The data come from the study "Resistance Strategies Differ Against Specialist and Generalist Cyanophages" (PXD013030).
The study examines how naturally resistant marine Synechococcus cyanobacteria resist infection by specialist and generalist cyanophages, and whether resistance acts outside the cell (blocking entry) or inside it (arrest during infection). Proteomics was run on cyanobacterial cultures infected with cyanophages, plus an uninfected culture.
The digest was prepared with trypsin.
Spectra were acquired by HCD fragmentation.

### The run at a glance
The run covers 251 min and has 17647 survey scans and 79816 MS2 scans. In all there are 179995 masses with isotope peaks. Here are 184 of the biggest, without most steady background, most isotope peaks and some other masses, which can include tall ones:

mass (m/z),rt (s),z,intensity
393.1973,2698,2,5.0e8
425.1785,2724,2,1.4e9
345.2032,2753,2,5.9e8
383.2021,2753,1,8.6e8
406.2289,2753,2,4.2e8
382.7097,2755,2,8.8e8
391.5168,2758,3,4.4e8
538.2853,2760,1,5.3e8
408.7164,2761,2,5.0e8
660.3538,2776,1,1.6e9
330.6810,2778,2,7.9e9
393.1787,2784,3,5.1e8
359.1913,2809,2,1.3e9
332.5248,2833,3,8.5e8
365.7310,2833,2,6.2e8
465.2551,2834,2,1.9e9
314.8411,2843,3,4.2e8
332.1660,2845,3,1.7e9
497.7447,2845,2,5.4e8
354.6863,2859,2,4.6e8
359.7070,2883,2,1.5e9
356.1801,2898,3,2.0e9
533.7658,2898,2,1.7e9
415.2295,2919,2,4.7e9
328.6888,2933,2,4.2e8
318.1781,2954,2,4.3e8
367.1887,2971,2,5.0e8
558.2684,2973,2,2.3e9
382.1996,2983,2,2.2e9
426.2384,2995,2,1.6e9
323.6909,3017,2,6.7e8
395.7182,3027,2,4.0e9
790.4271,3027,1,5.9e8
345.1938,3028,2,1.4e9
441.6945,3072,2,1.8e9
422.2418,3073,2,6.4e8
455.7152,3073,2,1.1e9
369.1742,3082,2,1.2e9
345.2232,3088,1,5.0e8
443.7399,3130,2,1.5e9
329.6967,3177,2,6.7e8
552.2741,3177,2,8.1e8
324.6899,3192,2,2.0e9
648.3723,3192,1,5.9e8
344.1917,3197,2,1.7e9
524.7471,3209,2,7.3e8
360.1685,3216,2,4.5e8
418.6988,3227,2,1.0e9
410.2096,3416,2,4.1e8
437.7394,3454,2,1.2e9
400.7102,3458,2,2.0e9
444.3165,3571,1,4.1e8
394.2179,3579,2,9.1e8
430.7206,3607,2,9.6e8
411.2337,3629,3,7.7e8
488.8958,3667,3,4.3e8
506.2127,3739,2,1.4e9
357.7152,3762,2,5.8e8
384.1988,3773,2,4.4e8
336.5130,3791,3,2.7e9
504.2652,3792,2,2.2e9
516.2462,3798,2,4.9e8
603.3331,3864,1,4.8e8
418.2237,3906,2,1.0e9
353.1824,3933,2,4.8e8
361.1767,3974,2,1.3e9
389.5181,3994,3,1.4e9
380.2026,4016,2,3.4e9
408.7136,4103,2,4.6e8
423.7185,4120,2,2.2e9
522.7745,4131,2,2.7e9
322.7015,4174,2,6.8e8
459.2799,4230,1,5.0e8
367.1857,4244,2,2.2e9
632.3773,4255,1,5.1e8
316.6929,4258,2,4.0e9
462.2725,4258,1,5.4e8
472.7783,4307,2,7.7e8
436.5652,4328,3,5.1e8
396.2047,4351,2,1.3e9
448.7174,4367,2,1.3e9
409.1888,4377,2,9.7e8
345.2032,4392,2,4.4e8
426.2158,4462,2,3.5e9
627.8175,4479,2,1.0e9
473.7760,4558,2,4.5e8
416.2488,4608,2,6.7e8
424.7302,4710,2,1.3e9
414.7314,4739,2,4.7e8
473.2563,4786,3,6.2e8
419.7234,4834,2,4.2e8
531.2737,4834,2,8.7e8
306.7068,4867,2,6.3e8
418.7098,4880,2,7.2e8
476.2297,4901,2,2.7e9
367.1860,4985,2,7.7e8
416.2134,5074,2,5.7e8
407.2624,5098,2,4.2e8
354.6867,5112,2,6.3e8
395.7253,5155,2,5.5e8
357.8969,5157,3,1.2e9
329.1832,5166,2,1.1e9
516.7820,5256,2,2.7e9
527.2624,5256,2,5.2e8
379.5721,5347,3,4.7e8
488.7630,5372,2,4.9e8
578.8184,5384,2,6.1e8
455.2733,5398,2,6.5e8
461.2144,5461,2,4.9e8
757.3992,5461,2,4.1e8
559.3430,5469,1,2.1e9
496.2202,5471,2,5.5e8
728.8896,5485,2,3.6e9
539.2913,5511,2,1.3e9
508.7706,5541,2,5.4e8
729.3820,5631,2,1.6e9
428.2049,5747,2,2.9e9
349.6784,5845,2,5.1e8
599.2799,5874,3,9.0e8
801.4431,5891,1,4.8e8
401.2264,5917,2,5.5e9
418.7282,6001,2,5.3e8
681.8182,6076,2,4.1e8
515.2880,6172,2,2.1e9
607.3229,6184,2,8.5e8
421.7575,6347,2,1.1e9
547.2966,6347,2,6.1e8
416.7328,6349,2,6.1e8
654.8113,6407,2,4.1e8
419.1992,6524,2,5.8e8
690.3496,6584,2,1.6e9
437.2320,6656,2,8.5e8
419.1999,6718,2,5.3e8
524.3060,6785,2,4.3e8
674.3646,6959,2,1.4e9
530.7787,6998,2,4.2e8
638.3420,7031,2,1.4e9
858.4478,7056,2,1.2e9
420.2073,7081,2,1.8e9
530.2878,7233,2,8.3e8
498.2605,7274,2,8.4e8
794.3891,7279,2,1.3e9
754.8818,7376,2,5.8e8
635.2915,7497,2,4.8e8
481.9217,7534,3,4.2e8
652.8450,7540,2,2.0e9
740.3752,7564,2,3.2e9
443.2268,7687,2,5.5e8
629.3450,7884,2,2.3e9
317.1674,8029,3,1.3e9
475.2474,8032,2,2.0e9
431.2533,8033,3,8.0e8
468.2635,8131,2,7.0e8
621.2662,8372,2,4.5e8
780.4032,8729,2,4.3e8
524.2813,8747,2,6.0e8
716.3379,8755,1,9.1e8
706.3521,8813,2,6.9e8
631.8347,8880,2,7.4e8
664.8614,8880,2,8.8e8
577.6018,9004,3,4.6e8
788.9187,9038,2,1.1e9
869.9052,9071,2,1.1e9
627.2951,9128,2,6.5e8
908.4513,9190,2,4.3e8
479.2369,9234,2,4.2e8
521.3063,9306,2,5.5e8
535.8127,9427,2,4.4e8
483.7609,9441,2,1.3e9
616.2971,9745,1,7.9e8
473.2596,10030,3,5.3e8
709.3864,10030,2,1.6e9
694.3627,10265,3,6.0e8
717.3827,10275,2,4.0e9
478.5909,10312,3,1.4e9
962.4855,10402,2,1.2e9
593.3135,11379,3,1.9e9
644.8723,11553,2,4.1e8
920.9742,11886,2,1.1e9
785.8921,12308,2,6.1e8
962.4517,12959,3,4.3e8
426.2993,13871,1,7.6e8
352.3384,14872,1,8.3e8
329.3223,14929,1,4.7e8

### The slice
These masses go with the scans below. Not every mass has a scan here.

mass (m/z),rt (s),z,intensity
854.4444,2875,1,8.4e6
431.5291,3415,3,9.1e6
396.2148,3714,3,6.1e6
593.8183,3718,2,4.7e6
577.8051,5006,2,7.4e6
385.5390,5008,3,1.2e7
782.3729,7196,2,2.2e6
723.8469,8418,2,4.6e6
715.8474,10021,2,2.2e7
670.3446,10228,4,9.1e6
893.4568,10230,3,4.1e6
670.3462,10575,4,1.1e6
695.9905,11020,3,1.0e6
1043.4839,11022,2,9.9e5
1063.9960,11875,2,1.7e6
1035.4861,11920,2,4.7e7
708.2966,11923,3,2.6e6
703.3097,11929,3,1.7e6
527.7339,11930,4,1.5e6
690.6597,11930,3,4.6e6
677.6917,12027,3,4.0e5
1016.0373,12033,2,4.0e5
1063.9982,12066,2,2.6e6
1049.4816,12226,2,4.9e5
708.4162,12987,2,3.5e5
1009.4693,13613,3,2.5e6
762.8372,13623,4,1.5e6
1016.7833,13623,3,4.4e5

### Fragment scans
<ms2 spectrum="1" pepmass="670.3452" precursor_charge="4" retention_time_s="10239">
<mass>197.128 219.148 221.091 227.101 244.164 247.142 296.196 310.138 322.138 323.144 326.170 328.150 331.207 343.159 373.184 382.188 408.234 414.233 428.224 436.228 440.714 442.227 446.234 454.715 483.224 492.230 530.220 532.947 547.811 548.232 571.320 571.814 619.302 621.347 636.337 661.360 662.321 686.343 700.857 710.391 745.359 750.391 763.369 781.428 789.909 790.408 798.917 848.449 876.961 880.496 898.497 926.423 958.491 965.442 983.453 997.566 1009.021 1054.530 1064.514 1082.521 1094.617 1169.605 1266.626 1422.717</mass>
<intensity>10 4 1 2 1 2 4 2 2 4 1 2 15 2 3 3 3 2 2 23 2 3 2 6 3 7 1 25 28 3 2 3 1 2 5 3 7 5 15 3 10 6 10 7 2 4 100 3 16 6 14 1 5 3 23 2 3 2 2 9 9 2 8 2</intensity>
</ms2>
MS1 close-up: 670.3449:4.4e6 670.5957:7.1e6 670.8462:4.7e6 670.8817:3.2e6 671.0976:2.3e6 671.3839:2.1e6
Proposed sequence: HGGAIPETYGVPVEEIQEGIRN[Deamidated]GVR
Est. probability: 98%
Runners-up: none
Fragment assignments:
197.128 → int(VP)
221.091 → int(YG)
227.101 → int(PE)
296.196 → int(VPV)
310.138 → int(PET-H2O)
322.138 → int(TYG)
323.144 → b4
326.170 → int(PVE)
328.150 → int(PET)
331.207 → y3
373.184 → b8-H2O++
382.188 → b8++
408.234 → a5
428.224 → y4-H2O
436.228 → b5
446.234 → y4
454.715 → b9-H2O++
483.224 → b10-H2O++
492.230 → b10++
532.947 → y14+++
548.232 → int(PETYG)
571.814 → y10++
636.337 → y11++
662.321 → b7
700.857 → y12++
745.359 → b8-H2O
750.391 → y13++
763.369 → b8
789.909 → y14-H2O++
790.408 → y14-NH3++
798.917 → y14++
848.449 → y15++
876.961 → y16++
926.423 → b9
958.491 → y17++
965.442 → b10-H2O
983.453 → b10
1009.021 → y18++
1054.530 → a11
1064.514 → b11-H2O
1082.521 → b11
1169.605 → y21-H2O++

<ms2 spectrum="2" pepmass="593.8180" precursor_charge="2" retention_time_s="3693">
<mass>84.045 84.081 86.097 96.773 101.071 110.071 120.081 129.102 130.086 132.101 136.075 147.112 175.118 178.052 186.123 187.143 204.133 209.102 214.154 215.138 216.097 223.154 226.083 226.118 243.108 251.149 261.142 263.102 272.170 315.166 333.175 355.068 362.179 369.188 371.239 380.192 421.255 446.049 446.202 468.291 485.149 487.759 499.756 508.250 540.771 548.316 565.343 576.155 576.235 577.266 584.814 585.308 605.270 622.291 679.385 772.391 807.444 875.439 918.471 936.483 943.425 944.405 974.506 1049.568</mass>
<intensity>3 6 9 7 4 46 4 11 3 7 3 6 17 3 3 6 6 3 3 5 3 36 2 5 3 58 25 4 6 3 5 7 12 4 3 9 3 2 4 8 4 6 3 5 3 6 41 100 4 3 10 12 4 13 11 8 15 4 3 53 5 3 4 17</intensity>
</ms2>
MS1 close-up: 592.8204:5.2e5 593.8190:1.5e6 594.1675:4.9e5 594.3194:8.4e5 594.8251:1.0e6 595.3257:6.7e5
Proposed sequence: HLEQNPPPVR
Est. probability: 99%
Runners-up: none
Fragment assignments:
84.045 → Imm-E-H2O
86.097 → Imm-L/I
101.071 → Imm-Q
110.071 → Imm-H
175.118 → y1
223.154 → a2
243.108 → int(QN)
251.149 → b2
362.179 → b3-H2O
371.239 → y3
380.192 → b3
468.291 → y4
508.250 → b4
548.316 → y5-NH3
565.343 → y5
584.814 → p-H2O++
585.308 → p-NH3++
605.270 → b5-NH3
622.291 → b5
679.385 → y6
807.444 → y7
918.471 → y8-H2O
936.483 → y8
1049.568 → y9

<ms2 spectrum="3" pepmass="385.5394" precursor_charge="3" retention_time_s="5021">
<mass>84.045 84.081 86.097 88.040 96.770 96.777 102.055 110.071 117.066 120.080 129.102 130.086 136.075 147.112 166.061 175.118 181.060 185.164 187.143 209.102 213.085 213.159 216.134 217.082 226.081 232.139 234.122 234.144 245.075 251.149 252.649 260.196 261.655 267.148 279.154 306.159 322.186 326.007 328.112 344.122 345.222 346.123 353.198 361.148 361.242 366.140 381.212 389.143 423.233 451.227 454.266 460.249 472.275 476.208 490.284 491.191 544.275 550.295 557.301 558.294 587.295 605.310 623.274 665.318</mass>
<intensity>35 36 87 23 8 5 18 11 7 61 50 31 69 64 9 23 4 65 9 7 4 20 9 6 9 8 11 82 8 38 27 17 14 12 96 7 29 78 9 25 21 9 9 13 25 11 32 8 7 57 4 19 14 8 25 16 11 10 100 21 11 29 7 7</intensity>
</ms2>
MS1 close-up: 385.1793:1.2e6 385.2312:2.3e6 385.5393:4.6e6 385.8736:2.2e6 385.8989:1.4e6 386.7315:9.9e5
Proposed sequence: LHAEVDETIK
Est. probability: 99%
Runners-up: none
Fragment assignments:
84.045 → Imm-E-H2O
84.081 → Imm-K-NH3
86.097 → Imm-L/I
88.040 → Imm-D
102.055 → Imm-E
110.071 → Imm-H
129.102 → y1-H2O
130.086 → y1-NH3
147.112 → y1
251.149 → b2
260.196 → y2
322.186 → b3
328.112 → int(DET-H2O)
346.123 → int(DET)
361.242 → y3
423.233 → a4
451.227 → b4
472.275 → y4-H2O
490.284 → y4
550.295 → b5
587.295 → y5-H2O
605.310 → y5
665.318 → b6

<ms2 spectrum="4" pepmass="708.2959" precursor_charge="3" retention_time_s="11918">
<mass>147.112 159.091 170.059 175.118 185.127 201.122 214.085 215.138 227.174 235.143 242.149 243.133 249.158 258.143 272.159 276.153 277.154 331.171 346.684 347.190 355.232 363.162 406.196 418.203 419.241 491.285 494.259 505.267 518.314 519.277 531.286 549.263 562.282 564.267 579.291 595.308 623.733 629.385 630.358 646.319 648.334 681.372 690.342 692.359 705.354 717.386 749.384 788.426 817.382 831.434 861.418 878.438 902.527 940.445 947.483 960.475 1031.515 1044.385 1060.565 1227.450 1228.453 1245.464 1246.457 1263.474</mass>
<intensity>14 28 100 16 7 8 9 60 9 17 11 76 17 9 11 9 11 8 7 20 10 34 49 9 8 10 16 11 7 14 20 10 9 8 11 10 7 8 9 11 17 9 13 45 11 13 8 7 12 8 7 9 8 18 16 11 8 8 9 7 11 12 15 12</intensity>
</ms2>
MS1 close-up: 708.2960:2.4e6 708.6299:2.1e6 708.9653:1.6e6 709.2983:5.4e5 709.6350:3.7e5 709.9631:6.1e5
Proposed sequence: IEYIVEDGASDWPTFAEK plus an iron(III) ion in place of three protons (+52.911 Da), site not determined
Est. probability: 90%
Runners-up: none
Fragment assignments:
147.112 → y1
159.091 → Imm-W
215.138 → a2
243.133 → b2
258.143 → y2-H2O
276.153 → y2
346.684 → y6++
347.190 → y3
406.196 → b3
491.285 → a4
494.259 → y4
505.267 → int(EYIV)
519.277 → b4
595.308 → y5
692.359 → y6
861.418 → y7-NH3
878.438 → y7

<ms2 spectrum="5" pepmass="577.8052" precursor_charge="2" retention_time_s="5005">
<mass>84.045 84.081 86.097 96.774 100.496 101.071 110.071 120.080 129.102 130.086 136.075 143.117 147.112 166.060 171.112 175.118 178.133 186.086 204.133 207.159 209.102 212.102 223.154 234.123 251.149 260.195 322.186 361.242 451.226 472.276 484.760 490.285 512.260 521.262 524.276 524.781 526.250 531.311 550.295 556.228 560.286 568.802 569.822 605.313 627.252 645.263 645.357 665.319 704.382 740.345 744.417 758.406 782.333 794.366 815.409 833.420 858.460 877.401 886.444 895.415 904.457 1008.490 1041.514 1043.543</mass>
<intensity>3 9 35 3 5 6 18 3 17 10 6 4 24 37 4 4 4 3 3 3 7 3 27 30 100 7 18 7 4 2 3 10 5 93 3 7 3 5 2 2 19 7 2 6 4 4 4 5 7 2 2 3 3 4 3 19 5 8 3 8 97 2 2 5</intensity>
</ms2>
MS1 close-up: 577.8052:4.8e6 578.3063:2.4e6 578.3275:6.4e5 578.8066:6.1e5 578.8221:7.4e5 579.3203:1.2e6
The same neutral mass as scan 3, at another charge and at about the same time. Shared peaks include that scan's b4, b5, b6, y1, y2, y3, y4 and y5.
Proposed sequence: LHAEVDETIK
Est. probability: 99%
Runners-up: none
Fragment assignments:
84.045 → Imm-E-H2O
84.081 → Imm-K-NH3
86.097 → Imm-L/I
110.071 → Imm-H
129.102 → y1-H2O
130.086 → y1-NH3
147.112 → y1
209.102 → int(HA)
223.154 → a2
251.149 → b2
260.195 → y2
322.186 → b3
361.242 → y3
451.226 → b4
472.276 → y4-H2O
490.285 → y4
512.260 → y9-H2O++
521.262 → y9++
550.295 → b5
568.802 → p-H2O++
605.313 → y5
665.319 → b6
704.382 → y6
794.366 → b7
815.409 → y7-H2O
833.420 → y7
877.401 → b8-H2O
886.444 → y8-H2O
895.415 → b8
904.457 → y8
1008.490 → b9
1041.514 → y9

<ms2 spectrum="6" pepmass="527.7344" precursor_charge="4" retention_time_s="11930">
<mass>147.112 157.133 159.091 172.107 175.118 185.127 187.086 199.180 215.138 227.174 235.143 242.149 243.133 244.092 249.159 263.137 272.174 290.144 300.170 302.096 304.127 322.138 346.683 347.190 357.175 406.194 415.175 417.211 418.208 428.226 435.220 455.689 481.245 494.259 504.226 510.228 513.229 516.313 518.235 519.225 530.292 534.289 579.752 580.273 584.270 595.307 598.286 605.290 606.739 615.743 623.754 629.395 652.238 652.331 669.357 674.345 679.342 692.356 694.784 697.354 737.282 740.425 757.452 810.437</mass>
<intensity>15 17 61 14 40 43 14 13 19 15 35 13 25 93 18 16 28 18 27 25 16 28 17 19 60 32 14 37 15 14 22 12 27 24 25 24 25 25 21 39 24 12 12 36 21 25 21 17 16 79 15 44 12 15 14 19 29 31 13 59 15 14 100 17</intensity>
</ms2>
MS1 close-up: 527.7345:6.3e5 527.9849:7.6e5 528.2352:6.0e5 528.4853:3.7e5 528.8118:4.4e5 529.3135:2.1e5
Proposed sequence: IEYIVEDGASDWPTFAEK with a calcium ion in place of two protons (+37.947 Da) (unlocalised)
Est. probability: 40%
Runners-up: none
Fragment assignments:
147.112 → y1
159.091 → Imm-W
215.138 → a2
243.133 → b2
346.683 → y6++
347.190 → y3
406.194 → b3
494.259 → y4
595.307 → y5
623.754 → y11++
674.345 → y6-H2O
692.356 → y6
737.282 → y13-NH3++

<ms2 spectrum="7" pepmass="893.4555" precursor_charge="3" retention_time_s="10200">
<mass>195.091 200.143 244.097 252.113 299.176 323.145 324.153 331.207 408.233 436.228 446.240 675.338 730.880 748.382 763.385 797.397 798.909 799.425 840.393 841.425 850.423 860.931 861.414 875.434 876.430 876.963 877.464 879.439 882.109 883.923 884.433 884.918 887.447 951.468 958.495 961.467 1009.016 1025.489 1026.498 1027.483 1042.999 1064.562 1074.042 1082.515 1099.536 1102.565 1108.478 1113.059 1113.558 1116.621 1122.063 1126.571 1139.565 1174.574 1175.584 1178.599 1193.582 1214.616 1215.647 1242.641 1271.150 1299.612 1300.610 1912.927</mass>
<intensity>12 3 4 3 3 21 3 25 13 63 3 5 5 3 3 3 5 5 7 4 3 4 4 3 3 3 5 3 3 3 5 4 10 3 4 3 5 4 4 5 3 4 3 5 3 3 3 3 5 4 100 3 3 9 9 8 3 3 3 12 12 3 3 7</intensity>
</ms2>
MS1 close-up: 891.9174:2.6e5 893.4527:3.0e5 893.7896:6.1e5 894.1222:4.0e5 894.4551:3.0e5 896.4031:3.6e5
The same neutral mass as scan 1, in a different charge state. The peaks in common include scan 1's b8, b11, y3, y4, y14++, y16++, y17++ and y18++.
Proposed sequence: HGGAIPETYGVPVEEIQEGIRN[Deamidated]GVR
Est. probability: 90%
Runners-up: none
Fragment assignments:
195.091 → b2
252.113 → b3
323.145 → b4
331.207 → y3
408.233 → a5
436.228 → b5
446.240 → y4
763.385 → b8
798.909 → y14++
876.963 → y16++
877.464 → y16++ isotope
887.447 → p-H2O+++
958.495 → y17++
1009.016 → y18++
1082.515 → b11
1113.059 → y20-H2O++
1113.558 → y20-NH3++
1122.063 → y20++
1174.574 → b22++
1178.599 → y21++
1242.641 → y23++
1271.150 → y24++

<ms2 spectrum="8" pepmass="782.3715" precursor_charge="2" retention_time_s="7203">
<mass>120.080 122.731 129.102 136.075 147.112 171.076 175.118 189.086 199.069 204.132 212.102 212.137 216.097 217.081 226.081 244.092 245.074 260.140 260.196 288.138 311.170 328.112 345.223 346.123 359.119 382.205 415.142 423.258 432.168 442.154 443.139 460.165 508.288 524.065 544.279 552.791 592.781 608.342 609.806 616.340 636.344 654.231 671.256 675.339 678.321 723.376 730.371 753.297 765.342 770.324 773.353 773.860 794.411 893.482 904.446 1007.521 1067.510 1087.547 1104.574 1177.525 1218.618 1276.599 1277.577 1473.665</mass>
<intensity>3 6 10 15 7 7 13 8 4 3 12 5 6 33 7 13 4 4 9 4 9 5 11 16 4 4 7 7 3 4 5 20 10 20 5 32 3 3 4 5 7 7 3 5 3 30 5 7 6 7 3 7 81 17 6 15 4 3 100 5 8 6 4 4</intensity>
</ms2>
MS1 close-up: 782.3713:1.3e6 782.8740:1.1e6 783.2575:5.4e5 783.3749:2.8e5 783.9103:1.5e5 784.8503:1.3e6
Proposed sequence: TDENPNVASQYGIR
Est. probability: 99%
Runners-up: none
Fragment assignments:
136.075 → Imm-Y
175.118 → y1
189.086 → a2
199.069 → b2-H2O
212.102 → int(NP)
216.097 → int(SQ)
217.081 → b2
226.081 → int(EN-H2O)
244.092 → int(EN)
245.074 → int(DE)
311.170 → int(PNV)
328.112 → b3-H2O
345.223 → y3
346.123 → b3
359.119 → int(DEN)
382.205 → int(PNVA)
432.168 → a4
442.154 → b4-H2O
443.139 → b4-NH3
460.165 → b4
508.288 → y4
544.279 → y10-NH3++
552.791 → y10++
609.806 → y11++
636.344 → y5
654.231 → b6-NH3
671.256 → b6
723.376 → y6
753.297 → b7-NH3
770.324 → b7
773.860 → p-NH3++
794.411 → y7
893.482 → y8
1007.521 → y9
1087.547 → y10-NH3
1104.574 → y10
1218.618 → y11

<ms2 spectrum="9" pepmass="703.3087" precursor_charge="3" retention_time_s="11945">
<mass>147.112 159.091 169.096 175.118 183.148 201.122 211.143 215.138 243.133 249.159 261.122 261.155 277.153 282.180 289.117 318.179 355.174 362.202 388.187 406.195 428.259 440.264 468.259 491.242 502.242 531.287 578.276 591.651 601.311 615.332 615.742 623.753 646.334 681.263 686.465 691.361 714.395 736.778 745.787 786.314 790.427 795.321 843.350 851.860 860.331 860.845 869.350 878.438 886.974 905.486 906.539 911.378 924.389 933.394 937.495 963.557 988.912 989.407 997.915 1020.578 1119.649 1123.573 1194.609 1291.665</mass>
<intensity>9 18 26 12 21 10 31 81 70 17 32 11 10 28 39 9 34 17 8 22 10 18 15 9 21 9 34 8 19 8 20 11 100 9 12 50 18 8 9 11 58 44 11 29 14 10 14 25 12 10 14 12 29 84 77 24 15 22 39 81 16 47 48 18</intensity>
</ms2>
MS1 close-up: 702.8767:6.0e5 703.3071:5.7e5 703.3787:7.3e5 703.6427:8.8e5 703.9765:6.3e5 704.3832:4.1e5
Compared with scan 4, the neutral mass is about 14.96 Da lighter. The peaks in common include scan 4's b2, b3, y1 and y7.
Proposed sequence: IEYIVEDGASDWPTFAEK with a calcium ion in place of two protons (+37.947 Da) (unlocalised)
Est. probability: 90%
Runners-up: none
Fragment assignments:
147.112 → y1
159.091 → Imm-W
215.138 → a2
243.133 → b2
388.187 → b3-H2O
406.195 → b3
578.276 → y5-NH3
623.753 → y11++
681.263 → y12++
736.778 → y13-H2O++
745.787 → y13++
786.314 → y14-H2O++
795.321 → y14++
843.350 → y15-NH3++
851.860 → y15++
878.438 → y7
924.389 → y16-H2O++
933.394 → y16++
988.912 → y17-H2O++
989.407 → y17-NH3++
997.915 → y17++

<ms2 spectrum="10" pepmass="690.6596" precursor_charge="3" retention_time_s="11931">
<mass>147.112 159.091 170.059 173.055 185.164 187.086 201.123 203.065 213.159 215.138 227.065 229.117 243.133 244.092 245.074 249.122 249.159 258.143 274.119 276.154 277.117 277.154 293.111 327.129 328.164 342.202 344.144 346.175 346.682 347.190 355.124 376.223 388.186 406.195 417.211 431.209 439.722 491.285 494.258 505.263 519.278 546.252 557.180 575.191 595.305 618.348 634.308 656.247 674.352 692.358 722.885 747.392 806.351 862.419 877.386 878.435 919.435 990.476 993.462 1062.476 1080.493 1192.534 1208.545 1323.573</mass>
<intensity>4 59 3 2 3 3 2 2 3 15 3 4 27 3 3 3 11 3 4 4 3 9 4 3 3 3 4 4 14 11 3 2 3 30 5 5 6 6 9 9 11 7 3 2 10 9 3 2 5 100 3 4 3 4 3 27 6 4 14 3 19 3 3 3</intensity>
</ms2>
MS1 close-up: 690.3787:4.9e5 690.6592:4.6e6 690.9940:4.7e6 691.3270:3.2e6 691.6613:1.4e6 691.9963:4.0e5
Relative to scan 9, this peptide measures about 37.95 Da lighter. Shared peaks include scan 9's b2, b3, y1 and y7.
Proposed sequence: IEYIVEDGASDWPTFAEK
Est. probability: 99%
Runners-up: none
Fragment assignments:
147.112 → y1
159.091 → Imm-W
173.055 → int(DG)
185.164 → int(IV-CO)
201.123 → int(VE-CO)
203.065 → int(SD)
213.159 → int(IV)
215.138 → a2
227.065 → int(ED-H2O)
229.117 → int(VE)
243.133 → b2
244.092 → int(DGA)
245.074 → int(ED)
249.122 → int(TF)
249.159 → int(YI-CO)
258.143 → y2-H2O
276.154 → y2
277.154 → int(YI)
293.111 → int(EY)
328.164 → int(PTF-H2O)
342.202 → int(IVE)
344.144 → int(VED)
346.175 → int(PTF)
346.682 → y6++
347.190 → y3
376.223 → int(YIV)
388.186 → b3-H2O
406.195 → b3
417.211 → int(PTFA)
431.209 → y7-NH3++
439.722 → y7++
491.285 → a4
494.258 → y4
505.263 → int(EYIV)
519.278 → b4
546.252 → int(PTFAE)
595.305 → y5
618.348 → b5
674.352 → y6-H2O
692.358 → y6
747.392 → b6
862.419 → b7
878.435 → y7
919.435 → b8
990.476 → b9
993.462 → y8
1062.476 → y9-H2O
1080.493 → y9
1192.534 → b11
1208.545 → y11
1323.573 → y12

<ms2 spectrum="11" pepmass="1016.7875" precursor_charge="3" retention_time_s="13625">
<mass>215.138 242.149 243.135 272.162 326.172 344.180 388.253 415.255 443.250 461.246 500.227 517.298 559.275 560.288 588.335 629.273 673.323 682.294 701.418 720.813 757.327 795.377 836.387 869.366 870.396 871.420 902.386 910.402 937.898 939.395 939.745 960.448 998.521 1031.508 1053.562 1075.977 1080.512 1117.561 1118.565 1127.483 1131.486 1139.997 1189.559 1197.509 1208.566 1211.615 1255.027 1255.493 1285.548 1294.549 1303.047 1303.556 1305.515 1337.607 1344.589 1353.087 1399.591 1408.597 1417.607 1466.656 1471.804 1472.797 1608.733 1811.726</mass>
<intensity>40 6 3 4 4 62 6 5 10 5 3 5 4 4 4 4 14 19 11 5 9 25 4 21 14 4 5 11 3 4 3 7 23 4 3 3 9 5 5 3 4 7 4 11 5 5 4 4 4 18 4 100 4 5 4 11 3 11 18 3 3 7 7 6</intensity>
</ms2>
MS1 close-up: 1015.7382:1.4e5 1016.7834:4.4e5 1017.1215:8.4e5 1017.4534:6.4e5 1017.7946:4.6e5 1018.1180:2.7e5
Proposed sequence: TIEVPDDQYILDAAEEQGIDLPYSC[Carbamidomethyl]R and a potassium ion in place of a proton (+37.956 Da), position not fixed by the fragments
Est. probability: 90%
Runners-up: none
Fragment assignments:
215.138 → b2
243.135 → int(IE)
326.172 → b3-H2O
344.180 → b3
415.255 → a4
443.250 → b4
682.294 → y5
795.377 → y6
910.402 → y7
937.898 → y16++
1075.977 → y18++
1080.512 → y9
1131.486 → y19-NH3++
1139.997 → y19++
1197.509 → y20++
1208.566 → y10
1255.027 → y21++
1294.549 → y22-H2O++
1303.556 → y22++
1337.607 → y11
1353.087 → y23++
1408.597 → y24-H2O++
1417.607 → y24++
1466.656 → y12
1608.733 → y14

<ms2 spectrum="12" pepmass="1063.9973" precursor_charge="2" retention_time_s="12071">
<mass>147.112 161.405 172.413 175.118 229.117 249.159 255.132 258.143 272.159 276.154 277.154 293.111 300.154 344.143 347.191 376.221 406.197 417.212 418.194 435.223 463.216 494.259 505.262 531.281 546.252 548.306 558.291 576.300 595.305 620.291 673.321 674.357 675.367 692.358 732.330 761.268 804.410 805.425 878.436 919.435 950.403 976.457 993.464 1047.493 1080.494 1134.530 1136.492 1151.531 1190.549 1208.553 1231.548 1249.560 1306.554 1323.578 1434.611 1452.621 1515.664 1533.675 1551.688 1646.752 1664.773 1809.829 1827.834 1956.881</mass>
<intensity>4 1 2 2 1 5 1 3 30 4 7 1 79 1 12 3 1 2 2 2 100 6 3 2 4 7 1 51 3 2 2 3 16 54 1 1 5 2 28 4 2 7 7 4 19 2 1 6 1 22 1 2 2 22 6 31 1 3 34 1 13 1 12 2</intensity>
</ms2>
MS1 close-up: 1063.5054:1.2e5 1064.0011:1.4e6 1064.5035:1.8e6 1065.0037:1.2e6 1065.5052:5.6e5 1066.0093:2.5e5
Relative to scan 10, this peptide measures about 57.02 Da heavier. Recurring here: that scan's y4, y5, y6, y7, y8, y9, y11 and y12. Moved by the same mass: that scan's b2 to 300.154, b3 to 463.216, b4 to 576.300, b5 to 675.367, b6 to 804.410.
Proposed sequence: [Carbamidomethyl]-IEYIVEDGASDWPTFAEK
Est. probability: 80%
Runners-up: IE[Carbamidomethyl]YIVEDGASDWPTFAEK 5%
Fragment assignments for the leading candidate:
147.112 → y1
229.117 → int(VE)
249.159 → int(YI-CO)
258.143 → y2-H2O
272.159 → a2
276.154 → y2
277.154 → int(YI)
293.111 → int(EY)
300.154 → b2
344.143 → int(VED)
347.191 → y3
376.221 → int(YIV)
406.197 → int(EYI)
417.212 → int(PTFA)
435.223 → a3
463.216 → b3
494.259 → y4
505.262 → int(EYIV)
546.252 → int(PTFAE)
548.306 → a4
558.291 → b4-H2O
576.300 → b4
595.305 → y5
675.367 → b5
692.358 → y6
804.410 → b6
878.436 → y7
919.435 → b7
976.457 → b8
993.464 → y8
1047.493 → b9
1080.494 → y9
1134.530 → b10
1151.531 → y10
1190.549 → y11-H2O
1208.553 → y11
1231.548 → b11-H2O
1249.560 → b11
1306.554 → y12-NH3
1323.578 → y12
1434.611 → y13-H2O
1452.621 → y13
1533.675 → y14-H2O
1551.688 → y14
1646.752 → y15-H2O
1664.773 → y15
1809.829 → y16-H2O
1827.834 → y16
1956.881 → y17

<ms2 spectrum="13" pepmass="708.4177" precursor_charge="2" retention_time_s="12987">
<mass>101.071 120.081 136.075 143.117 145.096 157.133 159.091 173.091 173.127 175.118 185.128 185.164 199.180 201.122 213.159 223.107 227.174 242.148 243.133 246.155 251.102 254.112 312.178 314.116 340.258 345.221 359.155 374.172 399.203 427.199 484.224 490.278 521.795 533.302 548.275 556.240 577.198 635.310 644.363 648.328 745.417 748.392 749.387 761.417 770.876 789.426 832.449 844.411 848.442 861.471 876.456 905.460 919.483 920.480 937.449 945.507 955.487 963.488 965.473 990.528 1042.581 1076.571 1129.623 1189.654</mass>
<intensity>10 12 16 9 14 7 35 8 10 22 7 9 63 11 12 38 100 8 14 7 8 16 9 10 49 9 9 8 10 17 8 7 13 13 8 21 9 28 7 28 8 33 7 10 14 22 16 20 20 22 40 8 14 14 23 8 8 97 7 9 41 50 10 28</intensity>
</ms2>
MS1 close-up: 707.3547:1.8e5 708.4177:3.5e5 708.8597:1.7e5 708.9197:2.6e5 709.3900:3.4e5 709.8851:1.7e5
Proposed sequence: LLLLSSGELLMAR
Est. probability: 99%
Runners-up: none
Fragment assignments:
175.118 → y1
199.180 → a2
227.174 → b2
246.155 → y2
340.258 → b3
490.278 → y4
789.426 → y7
876.456 → y8
963.488 → y9
1076.571 → y10
1189.654 → y11

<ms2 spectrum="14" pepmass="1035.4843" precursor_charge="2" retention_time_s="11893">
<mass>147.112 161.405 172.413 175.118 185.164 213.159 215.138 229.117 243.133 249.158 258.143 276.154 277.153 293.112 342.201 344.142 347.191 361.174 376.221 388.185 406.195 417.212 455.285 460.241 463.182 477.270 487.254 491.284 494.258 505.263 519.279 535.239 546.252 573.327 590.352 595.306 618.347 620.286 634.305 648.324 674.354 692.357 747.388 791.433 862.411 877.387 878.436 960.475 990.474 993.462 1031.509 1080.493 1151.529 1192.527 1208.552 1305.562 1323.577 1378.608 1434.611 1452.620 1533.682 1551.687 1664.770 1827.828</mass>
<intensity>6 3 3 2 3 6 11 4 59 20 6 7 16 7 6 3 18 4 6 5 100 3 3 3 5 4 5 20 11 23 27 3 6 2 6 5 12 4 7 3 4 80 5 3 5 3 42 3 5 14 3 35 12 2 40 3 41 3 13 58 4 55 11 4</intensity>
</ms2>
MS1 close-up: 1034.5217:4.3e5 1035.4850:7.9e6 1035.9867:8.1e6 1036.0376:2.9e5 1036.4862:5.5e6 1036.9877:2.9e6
Same neutral mass as scan 10, in a different charge state. Recurring here: scan 10's y4, y5, y6, y7, y8, y9, y11 and y12.
Proposed sequence: IEYIVEDGASDWPTFAEK
Est. probability: 99%
Runners-up: none
Fragment assignments:
147.112 → y1
185.164 → int(IV-CO)
213.159 → int(IV)
215.138 → a2
229.117 → int(VE)
243.133 → b2
249.158 → int(YI-CO)
258.143 → y2-H2O
276.154 → y2
277.153 → int(YI)
293.112 → int(EY)
342.201 → int(IVE)
344.142 → int(VED)
347.191 → y3
376.221 → int(YIV)
388.185 → b3-H2O
406.195 → b3
417.212 → int(PTFA)
491.284 → a4
494.258 → y4
505.263 → int(EYIV)
519.279 → b4
546.252 → int(PTFAE)
590.352 → a5
595.306 → y5
618.347 → b5
692.357 → y6
747.388 → b6
862.411 → b7
878.436 → y7
990.474 → b9
993.462 → y8
1080.493 → y9
1151.529 → y10
1192.527 → b11
1208.552 → y11
1305.562 → y12-H2O
1323.577 → y12
1378.608 → b12
1434.611 → y13-H2O
1452.620 → y13
1533.682 → y14-H2O
1551.687 → y14
1664.770 → y15
1827.828 → y16

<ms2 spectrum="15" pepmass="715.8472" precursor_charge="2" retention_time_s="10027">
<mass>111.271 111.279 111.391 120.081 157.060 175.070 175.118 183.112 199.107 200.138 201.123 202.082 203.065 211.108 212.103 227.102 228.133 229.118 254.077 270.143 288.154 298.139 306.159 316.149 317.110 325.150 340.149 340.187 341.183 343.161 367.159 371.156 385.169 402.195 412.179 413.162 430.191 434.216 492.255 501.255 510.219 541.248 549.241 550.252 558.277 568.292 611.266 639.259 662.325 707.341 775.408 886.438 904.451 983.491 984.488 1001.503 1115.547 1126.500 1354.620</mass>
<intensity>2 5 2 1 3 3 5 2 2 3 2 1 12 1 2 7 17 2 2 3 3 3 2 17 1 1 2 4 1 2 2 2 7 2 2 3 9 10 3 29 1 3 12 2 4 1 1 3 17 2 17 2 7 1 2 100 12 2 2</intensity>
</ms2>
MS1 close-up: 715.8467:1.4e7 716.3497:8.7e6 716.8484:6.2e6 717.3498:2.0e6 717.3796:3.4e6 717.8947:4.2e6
Proposed sequence: SDLNPELLDQMR
Est. probability: 99%
Runners-up: none
Fragment assignments:
175.070 → a2
175.118 → y1
199.107 → int(PE-CO)
200.138 → int(LN-CO)
201.123 → int(DL-CO)
203.065 → b2
212.103 → int(NP)
227.102 → int(PE)
228.133 → int(LN)
229.118 → int(DL)
288.154 → a3
298.139 → b3-H2O
306.159 → y2
316.149 → b3
340.187 → int(PEL)
343.161 → int(DLN)
402.195 → a4
412.179 → b4-H2O
413.162 → b4-NH3
430.191 → b4
434.216 → y3
492.255 → y8-H2O++
501.255 → y8++
510.219 → b5-NH3
549.241 → y4
558.277 → y9++
568.292 → int(PELLD)
639.259 → b6-NH3
662.325 → y5
707.341 → p-NH3++
775.408 → y6
886.438 → y7-H2O
904.451 → y7
983.491 → y8-H2O
1001.503 → y8
1115.547 → y9

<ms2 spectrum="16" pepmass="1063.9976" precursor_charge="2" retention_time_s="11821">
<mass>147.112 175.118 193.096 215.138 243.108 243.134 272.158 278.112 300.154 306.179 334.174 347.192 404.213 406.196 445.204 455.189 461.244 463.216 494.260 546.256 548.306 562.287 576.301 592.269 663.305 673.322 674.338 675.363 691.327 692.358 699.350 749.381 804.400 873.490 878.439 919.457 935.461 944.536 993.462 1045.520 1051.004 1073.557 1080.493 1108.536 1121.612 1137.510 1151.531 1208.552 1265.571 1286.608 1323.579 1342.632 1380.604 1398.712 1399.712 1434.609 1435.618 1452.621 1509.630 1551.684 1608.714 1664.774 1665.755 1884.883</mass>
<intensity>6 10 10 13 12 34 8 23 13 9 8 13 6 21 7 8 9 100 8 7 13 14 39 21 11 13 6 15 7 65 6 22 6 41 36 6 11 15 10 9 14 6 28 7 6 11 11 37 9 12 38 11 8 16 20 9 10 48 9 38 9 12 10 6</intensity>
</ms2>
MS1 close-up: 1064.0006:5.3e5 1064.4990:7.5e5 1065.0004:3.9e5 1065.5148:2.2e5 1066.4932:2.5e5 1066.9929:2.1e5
Proposed sequence: unidentified

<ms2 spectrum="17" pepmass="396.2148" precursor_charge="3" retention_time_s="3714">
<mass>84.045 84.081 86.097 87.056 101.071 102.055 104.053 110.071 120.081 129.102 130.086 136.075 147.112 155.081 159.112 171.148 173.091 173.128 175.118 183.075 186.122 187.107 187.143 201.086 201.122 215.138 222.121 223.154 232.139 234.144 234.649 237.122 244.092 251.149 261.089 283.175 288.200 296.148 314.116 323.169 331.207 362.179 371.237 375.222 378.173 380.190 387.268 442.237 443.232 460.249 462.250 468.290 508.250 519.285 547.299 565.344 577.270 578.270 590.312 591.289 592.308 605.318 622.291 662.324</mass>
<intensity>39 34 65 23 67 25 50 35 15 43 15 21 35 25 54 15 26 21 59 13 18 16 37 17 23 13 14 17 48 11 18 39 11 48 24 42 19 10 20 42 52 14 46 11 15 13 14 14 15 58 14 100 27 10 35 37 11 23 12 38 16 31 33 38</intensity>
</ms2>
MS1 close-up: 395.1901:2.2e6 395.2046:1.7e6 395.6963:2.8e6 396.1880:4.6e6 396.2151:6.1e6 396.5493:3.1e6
Same neutral mass as scan 2, in a different charge state and at about the same time. Shared peaks include scan 2's b2, b3, b4, b5, y1, y3, y4 and y5.
Proposed sequence: HLEQNPPPVR
Est. probability: 99%
Runners-up: none
Fragment assignments:
84.045 → Imm-E-H2O
86.097 → Imm-L/I
87.056 → Imm-N
101.071 → Imm-Q
102.055 → Imm-E
110.071 → Imm-H
175.118 → y1
186.122 → y3++
223.154 → a2
234.649 → y4++
251.149 → b2
283.175 → y5++
362.179 → b3-H2O
371.237 → y3
380.190 → b3
468.290 → y4
508.250 → b4
565.344 → y5
622.291 → b5

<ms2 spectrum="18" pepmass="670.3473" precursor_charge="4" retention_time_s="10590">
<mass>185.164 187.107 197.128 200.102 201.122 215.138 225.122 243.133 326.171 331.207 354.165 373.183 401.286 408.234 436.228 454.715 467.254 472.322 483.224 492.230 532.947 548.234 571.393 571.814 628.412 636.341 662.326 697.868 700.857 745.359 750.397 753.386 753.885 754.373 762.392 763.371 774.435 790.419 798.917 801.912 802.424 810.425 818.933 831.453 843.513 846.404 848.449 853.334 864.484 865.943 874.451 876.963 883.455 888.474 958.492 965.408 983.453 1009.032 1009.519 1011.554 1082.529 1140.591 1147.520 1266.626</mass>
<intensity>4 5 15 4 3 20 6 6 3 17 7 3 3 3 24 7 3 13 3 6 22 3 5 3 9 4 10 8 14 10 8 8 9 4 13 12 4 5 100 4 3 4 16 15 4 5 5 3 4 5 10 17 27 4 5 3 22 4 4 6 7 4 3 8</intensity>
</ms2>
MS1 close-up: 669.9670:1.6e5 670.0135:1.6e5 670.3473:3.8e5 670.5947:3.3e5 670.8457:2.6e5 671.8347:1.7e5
Same precursor as scan 1, but 6 min later. Shared peaks include that scan's y11++, y12++, y13++, y14++, y14+++, y15++, y16++ and y17++.
Proposed sequence: HGGAIPETYGVPVEEIQEGIRN[Deamidated]GVR
Est. probability: 90%
Runners-up: none
Fragment assignments:
197.128 → int(VP)
215.138 → int(EI-CO)
225.122 → int(EI-H2O)
243.133 → int(EI)
326.171 → int(PVE)
331.207 → y3
373.183 → b8-H2O++
408.234 → a5
436.228 → b5
454.715 → b9-H2O++
483.224 → b10-H2O++
492.230 → b10++
532.947 → y14+++
548.234 → int(PETYG)
571.814 → y10++
636.341 → y11++
662.326 → b7
700.857 → y12++
745.359 → b8-H2O
750.397 → y13++
763.371 → b8
798.917 → y14++
848.449 → y15++
876.963 → y16++
958.492 → y17++
983.453 → b10
1082.529 → b11

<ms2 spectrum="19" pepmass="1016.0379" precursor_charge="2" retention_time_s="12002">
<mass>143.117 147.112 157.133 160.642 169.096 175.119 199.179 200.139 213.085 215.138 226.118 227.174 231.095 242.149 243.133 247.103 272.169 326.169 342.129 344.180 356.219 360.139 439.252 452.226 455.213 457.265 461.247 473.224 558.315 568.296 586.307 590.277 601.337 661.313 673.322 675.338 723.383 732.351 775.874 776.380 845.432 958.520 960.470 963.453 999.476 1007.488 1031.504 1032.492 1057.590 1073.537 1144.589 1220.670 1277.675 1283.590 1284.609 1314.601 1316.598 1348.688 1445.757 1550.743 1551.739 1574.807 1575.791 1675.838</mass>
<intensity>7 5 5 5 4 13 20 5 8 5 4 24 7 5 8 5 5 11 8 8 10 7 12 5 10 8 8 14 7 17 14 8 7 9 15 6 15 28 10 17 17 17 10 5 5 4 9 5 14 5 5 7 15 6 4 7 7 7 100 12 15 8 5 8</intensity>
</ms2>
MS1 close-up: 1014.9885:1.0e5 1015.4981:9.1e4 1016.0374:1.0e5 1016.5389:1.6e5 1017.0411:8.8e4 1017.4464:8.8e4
Proposed sequence: ILETEPAGYVLIAANEAEK
Est. probability: 99%
Runners-up: none
Fragment assignments:
147.112 → y1
169.096 → int(PA)
199.179 → a2
213.085 → int(ET-H2O)
215.138 → int(LE-CO)
226.118 → int(PAG)
227.174 → b2
231.095 → int(ET)
243.133 → int(LE)
326.169 → int(LET-H2O)
342.129 → int(ETE-H2O)
344.180 → int(LET)
356.219 → b3
360.139 → int(ETE)
439.252 → b4-H2O
457.265 → b4
473.224 → int(LETE)
558.315 → a5
568.296 → b5-H2O
586.307 → b5
590.277 → y5
601.337 → int(PAGYVL)
661.313 → y6
723.383 → y14++
732.351 → y7
845.432 → y8
958.520 → y9
1057.590 → y10
1073.537 → b10
1220.670 → y11
1277.675 → y12
1348.688 → y13
1445.757 → y14
1574.807 → y15
1675.838 → y16

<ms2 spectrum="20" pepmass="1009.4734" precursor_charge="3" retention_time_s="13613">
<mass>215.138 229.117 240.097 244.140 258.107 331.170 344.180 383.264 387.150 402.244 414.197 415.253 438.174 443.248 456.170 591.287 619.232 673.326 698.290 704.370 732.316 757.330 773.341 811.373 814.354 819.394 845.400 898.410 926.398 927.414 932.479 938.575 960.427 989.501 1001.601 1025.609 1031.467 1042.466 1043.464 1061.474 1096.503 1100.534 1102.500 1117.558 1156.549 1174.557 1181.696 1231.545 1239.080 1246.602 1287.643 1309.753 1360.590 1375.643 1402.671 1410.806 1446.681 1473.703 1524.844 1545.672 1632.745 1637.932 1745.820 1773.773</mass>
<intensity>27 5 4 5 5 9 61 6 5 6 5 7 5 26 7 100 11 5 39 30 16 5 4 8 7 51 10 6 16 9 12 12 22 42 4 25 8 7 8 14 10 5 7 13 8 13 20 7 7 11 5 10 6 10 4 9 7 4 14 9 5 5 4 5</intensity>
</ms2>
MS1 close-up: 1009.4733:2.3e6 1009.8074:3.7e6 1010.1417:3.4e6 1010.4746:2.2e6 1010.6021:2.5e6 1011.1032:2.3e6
Proposed sequence: TIEVPDDQYILDAAEEQGIDLP[Oxidation]YSC[Carbamidomethyl]R
Est. probability: 45%
Runners-up: none
Fragment assignments:
215.138 → b2
258.107 → int(DAA)
344.180 → b3
387.150 → int(EEQ)
414.197 → int(QGID)
415.253 → a4
443.248 → b4
456.170 → int(PDDQ)
619.232 → int(PDDQY)
698.290 → y5
732.316 → int(PDDQYI)
811.373 → y6
898.410 → b8
926.398 → y7
1043.464 → b9-H2O
1061.474 → b9
1096.503 → y9
1156.549 → b10-H2O
1174.557 → b10
1287.643 → b11
1402.671 → b12
1473.703 → b13

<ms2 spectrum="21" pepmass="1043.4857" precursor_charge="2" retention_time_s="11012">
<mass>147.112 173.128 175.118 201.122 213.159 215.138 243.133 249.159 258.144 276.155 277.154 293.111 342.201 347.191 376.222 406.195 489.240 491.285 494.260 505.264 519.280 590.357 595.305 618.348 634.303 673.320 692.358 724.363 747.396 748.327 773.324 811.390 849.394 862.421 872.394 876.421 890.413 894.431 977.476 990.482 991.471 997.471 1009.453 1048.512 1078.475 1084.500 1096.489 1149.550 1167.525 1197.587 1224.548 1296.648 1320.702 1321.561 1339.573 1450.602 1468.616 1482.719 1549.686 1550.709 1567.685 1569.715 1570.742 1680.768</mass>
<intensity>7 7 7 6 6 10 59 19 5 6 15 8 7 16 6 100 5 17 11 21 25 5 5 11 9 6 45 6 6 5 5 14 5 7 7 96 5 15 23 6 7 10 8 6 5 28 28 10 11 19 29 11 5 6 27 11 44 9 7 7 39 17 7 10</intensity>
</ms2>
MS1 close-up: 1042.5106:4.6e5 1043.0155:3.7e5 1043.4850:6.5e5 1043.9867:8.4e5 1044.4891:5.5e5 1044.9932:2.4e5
Relative to scan 10, the neutral mass is about 16.00 Da heavier. Recurring here: that scan's b7, b9, y1, y2, y3, y4, y5 and y6. Moved by the same mass: scan 10's y7 to 894.431, y8 to 1009.453, y9 to 1096.489, y11 to 1224.548, y12 to 1339.573.
Proposed sequence: IEYIVEDGASDW[Oxidation]PTFAEK
Est. probability: 90%
Runners-up: none
Fragment assignments:
147.112 → y1
213.159 → int(IV)
215.138 → a2
243.133 → b2
249.159 → int(YI-CO)
258.144 → y2-H2O
276.155 → y2
277.154 → int(YI)
293.111 → int(EY)
342.201 → int(IVE)
347.191 → y3
376.222 → int(YIV)
406.195 → b3
491.285 → a4
494.260 → y4
505.264 → int(EYIV)
519.280 → b4
590.357 → a5
595.305 → y5
618.348 → b5
692.358 → y6
747.396 → b6
862.421 → b7
876.421 → y7-H2O
894.431 → y7
990.482 → b9
1009.453 → y8
1078.475 → y9-H2O
1096.489 → y9
1167.525 → y10
1224.548 → y11
1321.561 → y12-H2O
1339.573 → y12
1450.602 → y13-H2O
1468.616 → y13
1549.686 → y14-H2O
1567.685 → y14
1680.768 → y15

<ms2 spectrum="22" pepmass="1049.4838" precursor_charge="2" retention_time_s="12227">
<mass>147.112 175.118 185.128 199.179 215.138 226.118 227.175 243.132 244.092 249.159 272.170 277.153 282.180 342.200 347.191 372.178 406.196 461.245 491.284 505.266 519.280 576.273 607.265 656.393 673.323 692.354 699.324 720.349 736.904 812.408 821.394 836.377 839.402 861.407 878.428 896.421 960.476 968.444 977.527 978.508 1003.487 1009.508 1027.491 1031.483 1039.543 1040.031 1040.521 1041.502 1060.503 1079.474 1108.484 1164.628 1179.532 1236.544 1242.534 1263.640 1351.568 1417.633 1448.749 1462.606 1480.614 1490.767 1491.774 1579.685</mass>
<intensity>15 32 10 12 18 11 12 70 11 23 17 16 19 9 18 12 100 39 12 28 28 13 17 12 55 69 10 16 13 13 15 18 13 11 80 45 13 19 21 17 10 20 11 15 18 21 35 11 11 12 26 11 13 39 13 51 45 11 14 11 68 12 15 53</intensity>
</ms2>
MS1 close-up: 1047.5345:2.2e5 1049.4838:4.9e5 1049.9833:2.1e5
Relative to scan 10, the neutral mass is about 28.00 Da heavier. The peaks in common include scan 10's b2, b3, b4, y1, y3, y6 and y7. Shifted by that mass: scan 10's y9 to 1108.484, y11 to 1236.544, y12 to 1351.568.
Proposed sequence: IEYIVEDGAS[Formyl]DWPTFAEK
Est. probability: 90%
Runners-up: none
Fragment assignments:
147.112 → y1
215.138 → a2
243.132 → b2
244.092 → int(DGA)
249.159 → int(YI-CO)
277.153 → int(YI)
342.200 → int(IVE)
347.191 → y3
406.196 → b3
491.284 → a4
505.266 → int(EYIV)
519.280 → b4
692.354 → y6
861.407 → y7-NH3
878.428 → y7
1108.484 → y9
1179.532 → y10
1236.544 → y11
1351.568 → y12
1462.606 → y13-H2O
1480.614 → y13
1579.685 → y14

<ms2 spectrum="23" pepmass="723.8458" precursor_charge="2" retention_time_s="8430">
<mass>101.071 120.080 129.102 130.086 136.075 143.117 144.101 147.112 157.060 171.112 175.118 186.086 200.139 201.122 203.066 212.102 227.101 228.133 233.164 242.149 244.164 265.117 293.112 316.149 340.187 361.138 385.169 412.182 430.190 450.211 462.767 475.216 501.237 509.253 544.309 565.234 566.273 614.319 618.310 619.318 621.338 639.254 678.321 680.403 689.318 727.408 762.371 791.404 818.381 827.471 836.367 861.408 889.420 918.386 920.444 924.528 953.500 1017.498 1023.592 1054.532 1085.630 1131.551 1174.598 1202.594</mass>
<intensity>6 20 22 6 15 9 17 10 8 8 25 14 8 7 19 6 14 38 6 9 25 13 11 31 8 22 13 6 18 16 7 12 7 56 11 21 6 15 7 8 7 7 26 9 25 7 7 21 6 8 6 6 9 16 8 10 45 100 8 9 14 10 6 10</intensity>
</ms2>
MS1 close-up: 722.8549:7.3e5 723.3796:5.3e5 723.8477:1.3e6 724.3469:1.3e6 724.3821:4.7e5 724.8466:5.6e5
Against scan 15, the neutral mass is about 16.00 Da heavier. The peaks in common include scan 15's b2, b3, b4 and y1. Moved by the same mass: that scan's y3 to 450.211, y4 to 565.234, y5 to 678.321, y6 to 791.404, y7 to 920.444.
Proposed sequence: SDLNPELLDQM[Oxidation]R
Est. probability: 99%
Runners-up: none
Fragment assignments:
101.071 → Imm-Q
175.118 → y1
203.066 → b2
316.149 → b3
340.187 → int(PEL)
412.182 → b4-H2O
430.190 → b4
450.211 → y3
501.237 → y4-CH4SO
509.253 → y8++
565.234 → y4
566.273 → y9++
614.319 → y5-CH4SO
639.254 → b6-NH3
678.321 → y5
727.408 → y6-CH4SO
791.404 → y6
920.444 → y7
953.500 → y8-CH4SO
1017.498 → y8
1131.551 → y9

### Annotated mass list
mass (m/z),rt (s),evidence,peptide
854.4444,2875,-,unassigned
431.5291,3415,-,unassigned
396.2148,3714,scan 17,HLEQNPPPVR
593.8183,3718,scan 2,HLEQNPPPVR
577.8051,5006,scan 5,LHAEVDETIK
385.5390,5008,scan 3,LHAEVDETIK
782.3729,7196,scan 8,TDENPNVASQYGIR
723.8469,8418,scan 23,SDLNPELLDQM[Oxidation]R
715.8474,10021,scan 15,SDLNPELLDQMR
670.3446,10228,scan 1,HGGAIPETYGVPVEEIQEGIRN[Deamidated]GVR
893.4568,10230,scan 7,HGGAIPETYGVPVEEIQEGIRN[Deamidated]GVR
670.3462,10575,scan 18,HGGAIPETYGVPVEEIQEGIRN[Deamidated]GVR
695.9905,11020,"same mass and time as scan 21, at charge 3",IEYIVEDGASDW[Oxidation]PTFAEK
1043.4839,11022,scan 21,IEYIVEDGASDW[Oxidation]PTFAEK
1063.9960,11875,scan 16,unassigned
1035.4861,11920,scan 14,IEYIVEDGASDWPTFAEK
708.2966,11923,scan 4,"IEYIVEDGASDWPTFAEK and an iron(III) ion in place of three protons (+52.911 Da), position not fixed by the fragments"
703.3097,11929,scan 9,"IEYIVEDGASDWPTFAEK, carrying a calcium ion in place of two protons (+37.947 Da) at an undetermined site"
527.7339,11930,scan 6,"IEYIVEDGASDWPTFAEK and a calcium ion in place of two protons (+37.947 Da), position not fixed by the fragments (only a guess)"
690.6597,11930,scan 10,IEYIVEDGASDWPTFAEK
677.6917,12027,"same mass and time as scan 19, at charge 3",ILETEPAGYVLIAANEAEK
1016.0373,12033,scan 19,ILETEPAGYVLIAANEAEK
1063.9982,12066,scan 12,[Carbamidomethyl]-IEYIVEDGASDWPTFAEK (site uncertain)
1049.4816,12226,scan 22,IEYIVEDGAS[Formyl]DWPTFAEK
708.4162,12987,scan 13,LLLLSSGELLMAR
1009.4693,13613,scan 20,TIEVPDDQYILDAAEEQGIDLP[Oxidation]YSC[Carbamidomethyl]R (only a guess)
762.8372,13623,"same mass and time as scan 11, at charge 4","TIEVPDDQYILDAAEEQGIDLPYSC[Carbamidomethyl]R, carrying a potassium ion in place of a proton (+37.956 Da) at an undetermined site"
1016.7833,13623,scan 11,TIEVPDDQYILDAAEEQGIDLPYSC[Carbamidomethyl]R with a potassium ion in place of a proton (+37.956 Da) (unlocalised)